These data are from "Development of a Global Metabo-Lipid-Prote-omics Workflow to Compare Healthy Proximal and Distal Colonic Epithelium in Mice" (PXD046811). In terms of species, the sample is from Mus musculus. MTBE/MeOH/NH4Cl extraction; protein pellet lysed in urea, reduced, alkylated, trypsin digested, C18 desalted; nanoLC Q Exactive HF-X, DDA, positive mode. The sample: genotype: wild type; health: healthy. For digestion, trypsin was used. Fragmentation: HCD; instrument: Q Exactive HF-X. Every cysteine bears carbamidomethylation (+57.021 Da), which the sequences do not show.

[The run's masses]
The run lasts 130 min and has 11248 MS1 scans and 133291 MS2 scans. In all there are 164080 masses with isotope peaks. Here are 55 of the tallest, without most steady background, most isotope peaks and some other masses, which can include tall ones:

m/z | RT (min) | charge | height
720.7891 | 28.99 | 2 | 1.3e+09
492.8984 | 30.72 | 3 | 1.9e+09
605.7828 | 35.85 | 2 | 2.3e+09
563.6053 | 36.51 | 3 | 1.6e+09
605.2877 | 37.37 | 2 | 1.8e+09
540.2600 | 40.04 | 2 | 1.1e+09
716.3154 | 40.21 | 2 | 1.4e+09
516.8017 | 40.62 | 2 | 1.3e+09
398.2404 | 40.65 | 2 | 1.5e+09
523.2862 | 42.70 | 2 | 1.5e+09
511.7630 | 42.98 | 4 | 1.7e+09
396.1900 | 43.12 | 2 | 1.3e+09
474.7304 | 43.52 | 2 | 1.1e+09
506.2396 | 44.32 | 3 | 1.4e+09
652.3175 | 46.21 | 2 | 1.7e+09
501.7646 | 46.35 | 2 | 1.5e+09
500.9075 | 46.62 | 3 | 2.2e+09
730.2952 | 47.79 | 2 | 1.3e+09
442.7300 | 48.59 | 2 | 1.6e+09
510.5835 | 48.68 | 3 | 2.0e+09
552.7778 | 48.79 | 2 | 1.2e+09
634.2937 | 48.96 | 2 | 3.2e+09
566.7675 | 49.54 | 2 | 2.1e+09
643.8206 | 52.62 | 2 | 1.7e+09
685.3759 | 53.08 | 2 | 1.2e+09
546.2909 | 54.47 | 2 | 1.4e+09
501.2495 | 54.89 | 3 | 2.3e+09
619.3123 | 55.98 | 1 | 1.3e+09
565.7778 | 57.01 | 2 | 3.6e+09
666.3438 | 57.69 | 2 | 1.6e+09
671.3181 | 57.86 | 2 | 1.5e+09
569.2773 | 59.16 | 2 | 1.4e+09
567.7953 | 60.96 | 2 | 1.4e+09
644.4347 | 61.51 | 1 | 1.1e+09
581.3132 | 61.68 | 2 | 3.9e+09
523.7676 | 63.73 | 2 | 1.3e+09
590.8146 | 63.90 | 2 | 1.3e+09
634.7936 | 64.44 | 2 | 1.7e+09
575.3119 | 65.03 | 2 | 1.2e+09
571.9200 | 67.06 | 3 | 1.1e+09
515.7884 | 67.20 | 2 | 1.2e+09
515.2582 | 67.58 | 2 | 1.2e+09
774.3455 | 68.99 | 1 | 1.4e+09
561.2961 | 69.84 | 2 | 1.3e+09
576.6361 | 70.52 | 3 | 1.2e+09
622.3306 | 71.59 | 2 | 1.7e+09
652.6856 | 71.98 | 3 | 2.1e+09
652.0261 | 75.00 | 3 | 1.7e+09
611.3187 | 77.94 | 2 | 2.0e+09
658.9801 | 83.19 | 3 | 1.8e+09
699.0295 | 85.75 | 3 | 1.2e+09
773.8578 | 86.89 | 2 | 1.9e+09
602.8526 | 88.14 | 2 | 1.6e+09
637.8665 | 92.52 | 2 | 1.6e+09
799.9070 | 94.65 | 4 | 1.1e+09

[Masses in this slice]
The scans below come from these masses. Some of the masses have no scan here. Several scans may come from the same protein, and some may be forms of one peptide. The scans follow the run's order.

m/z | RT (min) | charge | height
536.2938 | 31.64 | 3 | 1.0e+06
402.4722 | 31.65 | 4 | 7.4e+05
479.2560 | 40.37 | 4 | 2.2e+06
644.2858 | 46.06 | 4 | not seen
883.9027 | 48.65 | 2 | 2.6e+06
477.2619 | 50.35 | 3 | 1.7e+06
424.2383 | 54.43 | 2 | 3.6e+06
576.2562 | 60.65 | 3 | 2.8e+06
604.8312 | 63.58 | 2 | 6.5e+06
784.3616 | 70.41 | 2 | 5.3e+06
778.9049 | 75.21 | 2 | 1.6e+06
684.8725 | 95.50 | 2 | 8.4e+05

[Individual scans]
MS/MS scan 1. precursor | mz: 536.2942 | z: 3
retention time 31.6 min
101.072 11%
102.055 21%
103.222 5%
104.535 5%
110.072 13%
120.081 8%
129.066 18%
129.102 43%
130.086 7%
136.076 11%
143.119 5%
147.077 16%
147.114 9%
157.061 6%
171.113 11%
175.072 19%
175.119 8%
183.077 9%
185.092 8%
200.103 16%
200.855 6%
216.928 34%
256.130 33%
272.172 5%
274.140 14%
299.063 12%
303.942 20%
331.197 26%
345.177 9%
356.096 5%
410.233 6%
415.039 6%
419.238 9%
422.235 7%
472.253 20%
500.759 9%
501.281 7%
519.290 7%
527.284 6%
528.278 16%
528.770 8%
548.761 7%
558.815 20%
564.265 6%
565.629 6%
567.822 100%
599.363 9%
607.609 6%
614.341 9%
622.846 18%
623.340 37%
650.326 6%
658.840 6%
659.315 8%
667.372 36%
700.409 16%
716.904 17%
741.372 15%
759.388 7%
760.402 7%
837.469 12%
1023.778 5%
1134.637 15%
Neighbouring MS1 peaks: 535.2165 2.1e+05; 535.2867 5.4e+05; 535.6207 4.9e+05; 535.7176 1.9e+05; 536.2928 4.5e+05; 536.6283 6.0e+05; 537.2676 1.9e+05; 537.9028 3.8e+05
Leading candidate: SSVAQPSLHTAQKPR [0.99]
From: Glutamyl-tRNA(Gln) amidotransferase subunit B, mitochondrial (Gatb, Q99JT1)
Peak identities: 101.072 immonium Q; 110.072 immonium H; 143.119 int(VA-CO); 147.077 a2; 157.061 b2-H2O; 171.113 int(VA); 175.072 b2; 175.119 y1; 185.092 int(PS); 200.103 int(AQ); 256.130 b3-H2O; 272.172 y2; 274.140 b3; 345.177 b4; 410.233 y7-H2O++; 419.238 y7++; 558.815 y10-H2O++; 567.822 y10++; 599.363 y5; 622.846 y11-H2O++; 623.340 y11-NH3++; 667.372 y12++; 700.409 y6; 716.904 y13++; 837.469 y7; 1134.637 y10

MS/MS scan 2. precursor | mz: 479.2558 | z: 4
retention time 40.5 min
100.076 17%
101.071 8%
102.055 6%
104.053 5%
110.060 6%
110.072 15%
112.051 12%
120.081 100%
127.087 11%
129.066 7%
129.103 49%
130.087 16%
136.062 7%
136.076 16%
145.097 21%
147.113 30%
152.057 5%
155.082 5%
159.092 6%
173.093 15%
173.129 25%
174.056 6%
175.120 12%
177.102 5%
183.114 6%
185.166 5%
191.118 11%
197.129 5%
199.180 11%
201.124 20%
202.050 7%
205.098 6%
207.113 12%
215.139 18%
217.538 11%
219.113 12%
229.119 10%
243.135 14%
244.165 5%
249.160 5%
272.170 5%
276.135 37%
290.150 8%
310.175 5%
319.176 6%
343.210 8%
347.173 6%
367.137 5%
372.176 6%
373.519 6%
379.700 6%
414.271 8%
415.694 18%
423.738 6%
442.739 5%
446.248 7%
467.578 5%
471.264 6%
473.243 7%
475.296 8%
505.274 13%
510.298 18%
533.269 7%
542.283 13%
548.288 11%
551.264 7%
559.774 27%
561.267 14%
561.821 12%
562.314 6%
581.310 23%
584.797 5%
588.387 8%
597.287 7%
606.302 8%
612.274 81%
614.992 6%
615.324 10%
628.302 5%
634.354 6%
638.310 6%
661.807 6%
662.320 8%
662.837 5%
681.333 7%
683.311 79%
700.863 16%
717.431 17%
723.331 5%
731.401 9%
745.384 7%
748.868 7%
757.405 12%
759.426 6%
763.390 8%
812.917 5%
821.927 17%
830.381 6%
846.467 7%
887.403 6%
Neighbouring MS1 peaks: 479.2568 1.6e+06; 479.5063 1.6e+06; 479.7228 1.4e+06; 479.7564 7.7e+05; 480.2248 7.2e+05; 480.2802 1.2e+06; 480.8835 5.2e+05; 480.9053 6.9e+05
Leading candidate: ATVELHEDKKEGYPAVK [0.99]
From: [Pyruvate dehydrogenase (acetyl-transferring)] kinase isozyme 3, mitochondrial (Pdk3, Q922H2)
Peak identities: 102.055 immonium E; 110.072 immonium H; 129.103 y1-H2O; 130.087 y1-NH3; 136.076 immonium Y; 145.097 a2; 147.113 y1; 155.082 b2-H2O; 173.093 b2; 244.165 a3; 414.271 y4; 446.248 y8++; 467.578 y12+++; 505.274 y13+++; 510.298 y9++; 533.269 b14+++; 548.288 y14+++; 581.310 y15+++; 614.992 y16+++; 615.324 y16+++ isotope; 634.354 y6; 700.863 y12++; 745.384 y7-H2O; 757.405 y13++; 812.917 y14-H2O++; 821.927 y14++

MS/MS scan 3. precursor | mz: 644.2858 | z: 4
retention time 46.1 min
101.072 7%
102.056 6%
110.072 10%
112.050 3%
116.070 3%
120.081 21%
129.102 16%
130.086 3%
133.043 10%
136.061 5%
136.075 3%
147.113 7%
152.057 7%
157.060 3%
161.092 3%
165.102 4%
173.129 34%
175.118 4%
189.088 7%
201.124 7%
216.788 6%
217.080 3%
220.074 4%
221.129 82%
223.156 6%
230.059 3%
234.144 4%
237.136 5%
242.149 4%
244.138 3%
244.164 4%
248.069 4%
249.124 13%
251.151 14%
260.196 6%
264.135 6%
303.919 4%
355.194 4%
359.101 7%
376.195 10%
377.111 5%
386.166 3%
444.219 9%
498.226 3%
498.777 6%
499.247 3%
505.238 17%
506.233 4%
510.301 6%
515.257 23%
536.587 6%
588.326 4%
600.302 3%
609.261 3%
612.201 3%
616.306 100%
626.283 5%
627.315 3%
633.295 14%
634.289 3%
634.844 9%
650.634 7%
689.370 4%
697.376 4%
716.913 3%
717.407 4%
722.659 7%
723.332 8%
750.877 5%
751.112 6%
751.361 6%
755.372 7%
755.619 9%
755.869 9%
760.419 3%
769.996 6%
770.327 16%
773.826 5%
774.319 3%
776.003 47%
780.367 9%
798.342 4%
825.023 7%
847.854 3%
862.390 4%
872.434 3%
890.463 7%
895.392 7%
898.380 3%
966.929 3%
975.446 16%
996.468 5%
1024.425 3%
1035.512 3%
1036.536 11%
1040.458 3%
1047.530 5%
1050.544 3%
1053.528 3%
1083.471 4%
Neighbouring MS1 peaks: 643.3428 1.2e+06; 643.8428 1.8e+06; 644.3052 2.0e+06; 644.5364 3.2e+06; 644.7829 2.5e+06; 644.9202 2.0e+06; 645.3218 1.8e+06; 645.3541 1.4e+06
Leading candidate: TFCSEPEKVDKDNEDFQESNR [0.99]
From: Ceruloplasmin (Cp, Q61147)
Peak identities: 101.072 immonium Q; 102.056 immonium E; 120.081 immonium F; 133.043 immonium C(cam); 175.118 y1; 221.129 a2; 249.124 b2; 359.101 int(CSE-H2O); 376.195 y3; 377.111 int(CSE); 505.238 y4; 633.295 y5; 650.634 y16+++; 722.659 y18+++; 776.003 y19+++; 780.367 y6; 825.023 y20+++; 895.392 y7; 966.929 y16-NH3++; 975.446 y16++; 1024.425 y8

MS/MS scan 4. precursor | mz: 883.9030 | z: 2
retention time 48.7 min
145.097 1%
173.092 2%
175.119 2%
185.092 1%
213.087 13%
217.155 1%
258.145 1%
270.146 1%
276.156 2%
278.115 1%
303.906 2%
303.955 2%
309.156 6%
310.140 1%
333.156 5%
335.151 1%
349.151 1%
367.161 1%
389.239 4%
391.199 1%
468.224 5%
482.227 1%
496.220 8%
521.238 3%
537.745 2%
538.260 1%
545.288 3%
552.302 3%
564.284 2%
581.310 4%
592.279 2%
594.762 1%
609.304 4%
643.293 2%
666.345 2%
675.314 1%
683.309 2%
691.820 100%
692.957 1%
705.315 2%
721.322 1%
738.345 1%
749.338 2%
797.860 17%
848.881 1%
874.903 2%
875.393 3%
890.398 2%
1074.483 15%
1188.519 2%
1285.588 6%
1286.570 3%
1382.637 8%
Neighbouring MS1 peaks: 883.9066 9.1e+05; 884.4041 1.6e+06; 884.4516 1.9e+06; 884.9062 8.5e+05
Leading candidate: ATPDPPNPSGQCPICR [0.99]
From: Large ribosomal subunit protein mL66 (Mrps18a, Q99N85)
Peak identities: 145.097 a2; 173.092 b2; 175.119 y1; 185.092 int(PS); 213.087 int(PD); 270.146 b3; 309.156 int(PPN); 310.140 int(PDP); 335.151 y2; 367.161 b4-H2O; 482.227 b5; 521.238 int(PDPPN); 537.745 y9++; 545.288 y4; 594.762 y10++; 643.293 y11++; 675.314 b7-H2O; 683.309 y12-NH3++; 691.820 y12++; 705.315 y5; 749.338 y13++; 797.860 y14++; 874.903 precursor-H2O++; 875.393 precursor-NH3++; 890.398 y7; 1074.483 y9; 1188.519 y10; 1285.588 y11; 1382.637 y12

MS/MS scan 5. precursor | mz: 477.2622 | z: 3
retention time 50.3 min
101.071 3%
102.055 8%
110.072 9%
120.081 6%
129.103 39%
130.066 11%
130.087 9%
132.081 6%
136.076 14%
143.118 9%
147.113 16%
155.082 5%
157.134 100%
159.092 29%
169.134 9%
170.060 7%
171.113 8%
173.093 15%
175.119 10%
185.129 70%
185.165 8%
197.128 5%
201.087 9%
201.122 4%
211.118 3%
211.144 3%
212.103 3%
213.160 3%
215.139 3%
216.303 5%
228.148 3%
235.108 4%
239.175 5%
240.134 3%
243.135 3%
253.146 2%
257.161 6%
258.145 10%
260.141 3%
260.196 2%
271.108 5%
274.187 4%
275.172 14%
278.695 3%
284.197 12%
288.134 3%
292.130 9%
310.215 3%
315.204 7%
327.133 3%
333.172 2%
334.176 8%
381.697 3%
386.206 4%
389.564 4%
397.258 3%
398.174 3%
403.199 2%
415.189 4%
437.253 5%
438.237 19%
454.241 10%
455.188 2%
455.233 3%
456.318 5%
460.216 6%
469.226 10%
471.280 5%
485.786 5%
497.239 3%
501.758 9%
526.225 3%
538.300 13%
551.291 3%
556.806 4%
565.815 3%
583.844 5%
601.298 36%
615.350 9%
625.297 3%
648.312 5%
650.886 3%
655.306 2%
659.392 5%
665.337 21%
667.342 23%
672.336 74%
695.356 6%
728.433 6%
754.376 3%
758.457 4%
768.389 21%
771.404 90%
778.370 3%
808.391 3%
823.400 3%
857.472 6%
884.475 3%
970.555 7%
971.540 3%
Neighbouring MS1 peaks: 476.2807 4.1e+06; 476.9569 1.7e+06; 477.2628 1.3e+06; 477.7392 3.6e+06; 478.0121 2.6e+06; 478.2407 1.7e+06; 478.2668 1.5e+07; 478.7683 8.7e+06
Leading candidate: AEVEDKVYVHLK [0.90]
From: Ceruloplasmin (Cp, Q61147)
Peak identities: 102.055 immonium E; 110.072 immonium H; 129.103 y1-H2O; 130.087 y1-NH3; 136.076 immonium Y; 147.113 y1; 173.093 a2; 201.087 b2; 260.196 y2; 397.258 y3; 556.806 y9-H2O++; 565.815 y9++; 615.350 y10++; 659.392 y5; 758.457 y6
Probable second peptide in the scan: WTETYVR (2+, m/z 477.74): 175.119 y1; 274.187 y2; 288.134 b2; 437.253 y3; 538.300 y4; 667.342 y5; 768.389 y6

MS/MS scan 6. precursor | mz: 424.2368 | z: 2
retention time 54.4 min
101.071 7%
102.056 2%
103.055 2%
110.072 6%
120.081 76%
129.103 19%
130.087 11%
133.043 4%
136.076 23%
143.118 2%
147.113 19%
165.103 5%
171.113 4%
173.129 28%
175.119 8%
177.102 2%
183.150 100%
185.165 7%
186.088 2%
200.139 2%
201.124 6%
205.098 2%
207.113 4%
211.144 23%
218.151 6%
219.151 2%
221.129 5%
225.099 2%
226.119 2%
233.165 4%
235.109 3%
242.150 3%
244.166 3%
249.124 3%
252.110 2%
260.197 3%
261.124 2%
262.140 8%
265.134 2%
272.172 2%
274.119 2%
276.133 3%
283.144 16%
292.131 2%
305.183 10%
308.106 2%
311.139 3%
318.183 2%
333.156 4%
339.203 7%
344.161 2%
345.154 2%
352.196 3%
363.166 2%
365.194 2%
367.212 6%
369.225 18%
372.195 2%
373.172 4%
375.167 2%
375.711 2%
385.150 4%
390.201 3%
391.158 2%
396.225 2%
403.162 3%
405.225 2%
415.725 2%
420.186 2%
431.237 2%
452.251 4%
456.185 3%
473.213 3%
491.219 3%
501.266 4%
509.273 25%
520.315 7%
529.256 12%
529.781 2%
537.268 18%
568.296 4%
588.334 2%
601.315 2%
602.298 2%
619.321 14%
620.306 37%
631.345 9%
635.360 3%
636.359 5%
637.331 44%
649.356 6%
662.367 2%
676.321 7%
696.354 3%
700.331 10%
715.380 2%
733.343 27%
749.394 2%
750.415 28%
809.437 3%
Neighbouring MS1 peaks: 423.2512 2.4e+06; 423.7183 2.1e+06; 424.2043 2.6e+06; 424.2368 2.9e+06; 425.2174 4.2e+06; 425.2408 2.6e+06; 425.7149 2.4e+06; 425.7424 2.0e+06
Leading candidate: PIQGFSAK [0.99]
From: Cytochrome c oxidase subunit 4 isoform 1, mitochondrial (Cox4i1, P19783)
Peak identities: 101.071 immonium Q; 120.081 immonium F; 129.103 y1-H2O; 130.087 y1-NH3; 147.113 y1; 177.102 int(GF-CO); 183.150 a2; 186.088 int(QG); 200.139 y2-H2O; 201.124 y2-NH3; 205.098 int(GF); 207.113 int(FS-CO); 211.144 b2; 218.151 y2; 235.109 int(FS); 242.150 int(IQ); 274.119 int(GFS-H2O); 292.131 int(GFS); 305.183 y3; 333.156 int(QGF); 339.203 b3; 363.166 int(GFSA); 375.711 y7++; 396.225 b4; 415.725 precursor-NH3++; 420.186 int(QGFS); 452.251 y4; 509.273 y5; 619.321 y6-H2O; 620.306 y6-NH3; 637.331 y6; 750.415 y7

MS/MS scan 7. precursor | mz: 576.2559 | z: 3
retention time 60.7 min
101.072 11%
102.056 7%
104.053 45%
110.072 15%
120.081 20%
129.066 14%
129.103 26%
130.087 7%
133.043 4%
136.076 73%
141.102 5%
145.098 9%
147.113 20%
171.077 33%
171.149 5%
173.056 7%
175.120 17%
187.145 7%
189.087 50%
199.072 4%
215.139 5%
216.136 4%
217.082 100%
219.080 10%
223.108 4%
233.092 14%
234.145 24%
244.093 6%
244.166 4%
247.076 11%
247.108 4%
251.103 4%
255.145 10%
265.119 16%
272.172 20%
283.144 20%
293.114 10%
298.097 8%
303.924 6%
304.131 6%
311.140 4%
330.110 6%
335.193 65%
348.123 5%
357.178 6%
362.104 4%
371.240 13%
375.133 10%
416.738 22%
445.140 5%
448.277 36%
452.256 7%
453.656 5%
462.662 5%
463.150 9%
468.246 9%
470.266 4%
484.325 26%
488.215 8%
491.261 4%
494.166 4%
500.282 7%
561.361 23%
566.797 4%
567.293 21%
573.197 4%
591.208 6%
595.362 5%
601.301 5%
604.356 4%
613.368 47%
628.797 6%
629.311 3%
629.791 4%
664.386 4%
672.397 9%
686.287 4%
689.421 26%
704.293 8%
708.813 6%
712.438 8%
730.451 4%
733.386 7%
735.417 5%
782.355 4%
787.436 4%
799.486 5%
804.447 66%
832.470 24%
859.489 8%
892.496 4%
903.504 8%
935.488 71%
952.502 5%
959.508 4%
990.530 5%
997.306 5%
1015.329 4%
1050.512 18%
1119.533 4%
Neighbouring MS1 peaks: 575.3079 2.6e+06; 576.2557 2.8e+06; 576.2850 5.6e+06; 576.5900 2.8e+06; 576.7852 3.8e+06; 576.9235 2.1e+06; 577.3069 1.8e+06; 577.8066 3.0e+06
Leading candidate: YFCHCCSVEIVPR [0.99]
From: E3 ubiquitin-protein ligase RNF126 (Rnf126, Q91YL2)
Peak identities: 102.056 immonium E; 110.072 immonium H; 120.081 immonium F; 133.043 immonium C(cam); 136.076 immonium Y; 175.120 y1; 255.145 y2-NH3; 272.172 y2; 283.144 a2; 311.140 b2; 371.240 y3; 484.325 y4; 595.362 y5-H2O; 613.368 y5; 628.797 y10++; 708.813 y11++; 712.438 y6; 782.355 y12++; 959.508 y8; 997.306 b7-H2O; 1015.329 b7; 1119.533 y9
Probable second peptide in the scan: SMDEQLTSLK (2+, m/z 576.28): 147.113 y1; 219.080 b2; 448.277 y4; 463.150 b4; 561.361 y5; 591.208 b5; 689.421 y6; 704.293 b6

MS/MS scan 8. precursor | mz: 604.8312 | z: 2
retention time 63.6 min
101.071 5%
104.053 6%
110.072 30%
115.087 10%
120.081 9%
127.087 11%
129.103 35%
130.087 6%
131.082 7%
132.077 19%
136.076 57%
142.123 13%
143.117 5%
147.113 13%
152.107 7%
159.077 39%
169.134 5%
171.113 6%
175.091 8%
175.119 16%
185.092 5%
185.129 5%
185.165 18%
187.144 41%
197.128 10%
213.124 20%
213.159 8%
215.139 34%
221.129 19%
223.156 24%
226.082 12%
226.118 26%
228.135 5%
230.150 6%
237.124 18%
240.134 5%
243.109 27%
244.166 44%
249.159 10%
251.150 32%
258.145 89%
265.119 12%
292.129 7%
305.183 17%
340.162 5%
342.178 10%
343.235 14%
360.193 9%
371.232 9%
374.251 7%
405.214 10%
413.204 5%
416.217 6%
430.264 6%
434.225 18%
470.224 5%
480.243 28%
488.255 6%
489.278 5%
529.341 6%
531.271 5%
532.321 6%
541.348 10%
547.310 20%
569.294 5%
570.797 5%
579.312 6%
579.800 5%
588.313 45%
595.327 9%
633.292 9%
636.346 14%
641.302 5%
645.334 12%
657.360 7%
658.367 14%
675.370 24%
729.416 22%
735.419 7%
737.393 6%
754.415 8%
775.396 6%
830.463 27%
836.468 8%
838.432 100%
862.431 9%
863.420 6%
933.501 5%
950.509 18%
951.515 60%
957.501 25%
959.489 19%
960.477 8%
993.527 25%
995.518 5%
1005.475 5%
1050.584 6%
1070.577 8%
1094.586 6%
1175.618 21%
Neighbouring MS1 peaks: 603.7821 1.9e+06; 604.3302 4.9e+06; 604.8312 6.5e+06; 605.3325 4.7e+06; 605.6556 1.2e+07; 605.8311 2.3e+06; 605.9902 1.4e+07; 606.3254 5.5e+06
Leading candidate: TGVIYQIEGTK [0.99]
From: Soluble calcium-activated nucleotidase 1 (Cant1, Q8VCF1)
Peak identities: 101.071 immonium Q; 129.103 y1-H2O; 130.087 y1-NH3; 131.082 a2; 136.076 immonium Y; 147.113 y1; 159.077 b2; 230.150 a3; 240.134 b3-H2O; 258.145 b3; 305.183 y3; 343.235 a4; 371.232 b4; 405.214 int(IYQ); 416.217 y4-H2O; 434.225 y4; 547.310 y5; 657.360 y6-H2O; 675.370 y6; 838.432 y7; 933.501 y8-H2O; 951.515 y8; 1050.584 y9
Probable second peptide in the scan: NQVALNPQNTVFDAKR (3+, m/z 605.66): 175.119 y1; 243.109 b2; 342.178 b3; 374.251 y3; 489.278 y4; 636.346 y5; 735.419 y6; 737.393 b7; 836.468 y7; 950.509 y8; 1175.618 y10

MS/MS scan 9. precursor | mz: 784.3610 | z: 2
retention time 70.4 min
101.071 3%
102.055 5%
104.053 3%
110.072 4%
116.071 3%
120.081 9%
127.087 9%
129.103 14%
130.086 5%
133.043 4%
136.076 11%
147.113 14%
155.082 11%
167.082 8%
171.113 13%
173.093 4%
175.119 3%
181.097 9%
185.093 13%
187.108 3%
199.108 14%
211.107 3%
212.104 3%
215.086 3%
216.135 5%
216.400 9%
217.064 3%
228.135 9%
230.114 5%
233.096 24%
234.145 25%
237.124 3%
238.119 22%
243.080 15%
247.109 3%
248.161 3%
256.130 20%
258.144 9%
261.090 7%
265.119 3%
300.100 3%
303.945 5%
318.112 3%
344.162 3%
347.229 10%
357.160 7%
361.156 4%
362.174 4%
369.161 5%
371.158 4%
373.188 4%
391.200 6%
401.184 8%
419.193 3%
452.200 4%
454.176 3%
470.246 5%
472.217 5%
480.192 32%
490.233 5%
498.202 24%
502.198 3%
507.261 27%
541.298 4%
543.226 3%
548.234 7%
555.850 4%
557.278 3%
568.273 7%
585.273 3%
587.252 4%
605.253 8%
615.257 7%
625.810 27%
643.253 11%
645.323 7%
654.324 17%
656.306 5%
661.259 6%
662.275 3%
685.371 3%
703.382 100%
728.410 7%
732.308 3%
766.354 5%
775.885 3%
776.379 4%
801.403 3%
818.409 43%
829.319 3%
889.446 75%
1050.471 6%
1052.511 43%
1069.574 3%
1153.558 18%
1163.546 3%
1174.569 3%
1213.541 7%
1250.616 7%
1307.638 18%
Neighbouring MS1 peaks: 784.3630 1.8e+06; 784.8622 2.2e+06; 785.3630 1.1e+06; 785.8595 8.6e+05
Leading candidate: EMGPTYADPVCLSK [0.99]
From: Ceruloplasmin (Cp, Q61147)
Peak identities: 102.055 a1; 104.053 immonium M; 127.087 int(GP-CO); 129.103 y1-H2O; 130.086 y1-NH3; 133.043 immonium C(cam); 136.076 immonium Y; 147.113 y1; 155.082 int(GP); 171.113 int(PT-CO); 181.097 int(PT-H2O); 199.108 int(PT); 216.135 y2-H2O; 233.096 a2; 234.145 y2; 237.124 int(TY-CO); 238.119 int(GPT-H2O); 243.080 b2-H2O; 247.109 int(TY-H2O); 256.130 int(GPT); 261.090 b2; 265.119 int(TY); 300.100 b3-H2O; 318.112 b3; 344.162 int(PTY-H2O); 347.229 y3; 357.160 int(PVC); 361.156 int(CLS); 362.174 int(PTY); 419.193 int(GPTY); 470.246 int(PVCL); 490.233 y4-NH3; 498.202 b5-H2O; 507.261 y4; 548.234 int(PTYAD); 557.278 int(PVCLS); 568.273 y10-H2O++; 625.810 y11++; 654.324 y12++; 685.371 y6-H2O; 703.382 y6; 732.308 b7-H2O; 818.409 y7; 889.446 y8; 1052.511 y9; 1153.558 y10; 1250.616 y11; 1307.638 y12

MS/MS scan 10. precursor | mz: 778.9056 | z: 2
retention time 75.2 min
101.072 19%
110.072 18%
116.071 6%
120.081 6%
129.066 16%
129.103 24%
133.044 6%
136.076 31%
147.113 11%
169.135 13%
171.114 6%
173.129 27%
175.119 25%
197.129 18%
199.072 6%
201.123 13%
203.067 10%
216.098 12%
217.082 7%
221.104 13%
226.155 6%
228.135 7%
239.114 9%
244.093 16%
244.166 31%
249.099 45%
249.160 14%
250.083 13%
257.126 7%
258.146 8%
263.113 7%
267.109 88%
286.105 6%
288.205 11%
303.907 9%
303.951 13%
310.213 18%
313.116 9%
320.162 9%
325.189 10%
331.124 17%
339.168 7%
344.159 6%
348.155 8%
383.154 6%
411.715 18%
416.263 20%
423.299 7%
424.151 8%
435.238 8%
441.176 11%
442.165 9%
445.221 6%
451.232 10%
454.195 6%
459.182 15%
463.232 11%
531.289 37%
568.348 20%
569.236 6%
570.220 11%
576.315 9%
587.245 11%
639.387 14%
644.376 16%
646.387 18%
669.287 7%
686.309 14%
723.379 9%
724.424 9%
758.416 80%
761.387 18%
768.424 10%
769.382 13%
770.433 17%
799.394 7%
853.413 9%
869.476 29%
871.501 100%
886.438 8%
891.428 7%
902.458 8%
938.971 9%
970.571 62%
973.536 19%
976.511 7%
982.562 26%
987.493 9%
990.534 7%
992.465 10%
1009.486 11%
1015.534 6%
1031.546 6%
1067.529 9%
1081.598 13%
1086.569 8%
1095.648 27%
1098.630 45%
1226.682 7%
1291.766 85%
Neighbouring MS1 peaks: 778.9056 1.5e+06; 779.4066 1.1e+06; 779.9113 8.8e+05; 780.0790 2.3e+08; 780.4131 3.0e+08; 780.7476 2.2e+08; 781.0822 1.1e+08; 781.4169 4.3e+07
Leading candidate: GADSQQVINIDQLR [0.99]
From: Glutamyl-tRNA(Gln) amidotransferase subunit B, mitochondrial (Gatb, Q99JT1)
Peak identities: 101.072 a2; 129.066 b2; 175.119 y1; 216.098 a3; 244.093 b3; 288.205 y2; 313.116 b4-H2O; 331.124 b4; 344.159 int(SQQ); 416.263 y3; 441.176 b5-H2O; 459.182 b5; 531.289 y4; 569.236 b6-H2O; 570.220 b6-NH3; 587.245 b6; 644.376 y5; 669.287 b7-NH3; 686.309 b7; 758.416 y6; 799.394 b8; 871.501 y7; 970.571 y8; 1009.486 b10-NH3; 1081.598 y9-NH3; 1098.630 y9; 1226.682 y10

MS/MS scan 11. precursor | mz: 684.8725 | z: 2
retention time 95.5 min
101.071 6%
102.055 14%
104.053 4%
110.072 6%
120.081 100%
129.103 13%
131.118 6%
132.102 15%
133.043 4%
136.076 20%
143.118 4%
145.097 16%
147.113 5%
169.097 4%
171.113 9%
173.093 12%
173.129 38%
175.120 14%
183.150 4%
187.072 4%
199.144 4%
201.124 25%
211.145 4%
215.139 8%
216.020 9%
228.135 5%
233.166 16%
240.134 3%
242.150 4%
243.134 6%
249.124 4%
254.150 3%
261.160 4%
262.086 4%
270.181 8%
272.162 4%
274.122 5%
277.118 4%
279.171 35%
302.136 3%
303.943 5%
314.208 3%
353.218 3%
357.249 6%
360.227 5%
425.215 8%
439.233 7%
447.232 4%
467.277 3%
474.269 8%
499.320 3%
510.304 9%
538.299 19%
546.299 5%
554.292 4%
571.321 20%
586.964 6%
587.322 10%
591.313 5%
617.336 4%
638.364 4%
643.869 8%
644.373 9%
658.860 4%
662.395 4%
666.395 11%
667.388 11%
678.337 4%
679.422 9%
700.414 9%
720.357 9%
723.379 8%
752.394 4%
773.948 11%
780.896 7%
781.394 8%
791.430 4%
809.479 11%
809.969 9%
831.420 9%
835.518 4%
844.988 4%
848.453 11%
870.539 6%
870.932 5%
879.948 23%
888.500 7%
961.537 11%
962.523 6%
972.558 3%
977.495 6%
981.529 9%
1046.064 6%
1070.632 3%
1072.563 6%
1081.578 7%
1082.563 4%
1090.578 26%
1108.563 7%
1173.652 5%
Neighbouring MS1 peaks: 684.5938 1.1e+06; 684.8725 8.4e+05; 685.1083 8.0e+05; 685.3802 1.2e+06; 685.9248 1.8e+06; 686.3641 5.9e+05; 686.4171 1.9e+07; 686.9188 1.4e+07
Leading candidate: IGTVKYEGIEFI [0.99]
From: Soluble calcium-activated nucleotidase 1 (Cant1, Q8VCF1)
Peak identities: 102.055 immonium E; 120.081 immonium F; 132.102 y1; 136.076 immonium Y; 143.118 a2; 171.113 b2; 254.150 b3-H2O; 261.160 y2-H2O; 272.162 b3; 279.171 y2; 353.218 b4-H2O; 499.320 b5; 591.313 y10-NH3++; 644.373 b6-H2O; 662.395 b6; 791.430 b7; 831.420 b8-NH3; 848.453 b8; 961.537 b9; 1072.563 b10-H2O; 1090.578 b10

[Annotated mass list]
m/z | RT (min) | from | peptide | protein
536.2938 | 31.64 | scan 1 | SSVAQPSLHTAQKPR | Gatb
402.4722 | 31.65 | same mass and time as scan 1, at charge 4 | SSVAQPSLHTAQKPR | Gatb
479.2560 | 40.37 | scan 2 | ATVELHEDKKEGYPAVK | Pdk3
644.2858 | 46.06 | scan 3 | TFCSEPEKVDKDNEDFQESNR | Cp
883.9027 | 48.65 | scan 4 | ATPDPPNPSGQCPICR | Mrps18a
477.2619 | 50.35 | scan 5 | AEVEDKVYVHLK | Cp
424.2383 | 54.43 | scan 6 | PIQGFSAK | Cox4i1
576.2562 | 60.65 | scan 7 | YFCHCCSVEIVPR | Rnf126
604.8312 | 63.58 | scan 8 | TGVIYQIEGTK | Cant1
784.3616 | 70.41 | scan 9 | EMGPTYADPVCLSK | Cp
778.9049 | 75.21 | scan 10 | GADSQQVINIDQLR | Gatb
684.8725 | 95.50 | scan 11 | IGTVKYEGIEFI | Cant1

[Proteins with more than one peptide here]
- Scans 1 and 10: 2 peptides of Glutamyl-tRNA(Gln) amidotransferase subunit B, mitochondrial (Gatb, Q99JT1). These scans cover residues 43-57 and 357-370 of its 557 residues.
- Scans 3, 5 and 9: 3 peptides of Ceruloplasmin (Cp, Q61147). These scans cover residues 99-110, 237-257 and 519-532 of its 1061 residues.
- Scans 8 and 11: 2 peptides of Soluble calcium-activated nucleotidase 1 (Cant1, Q8VCF1). These scans cover residues 186-196 and 392-403 of its 403 residues.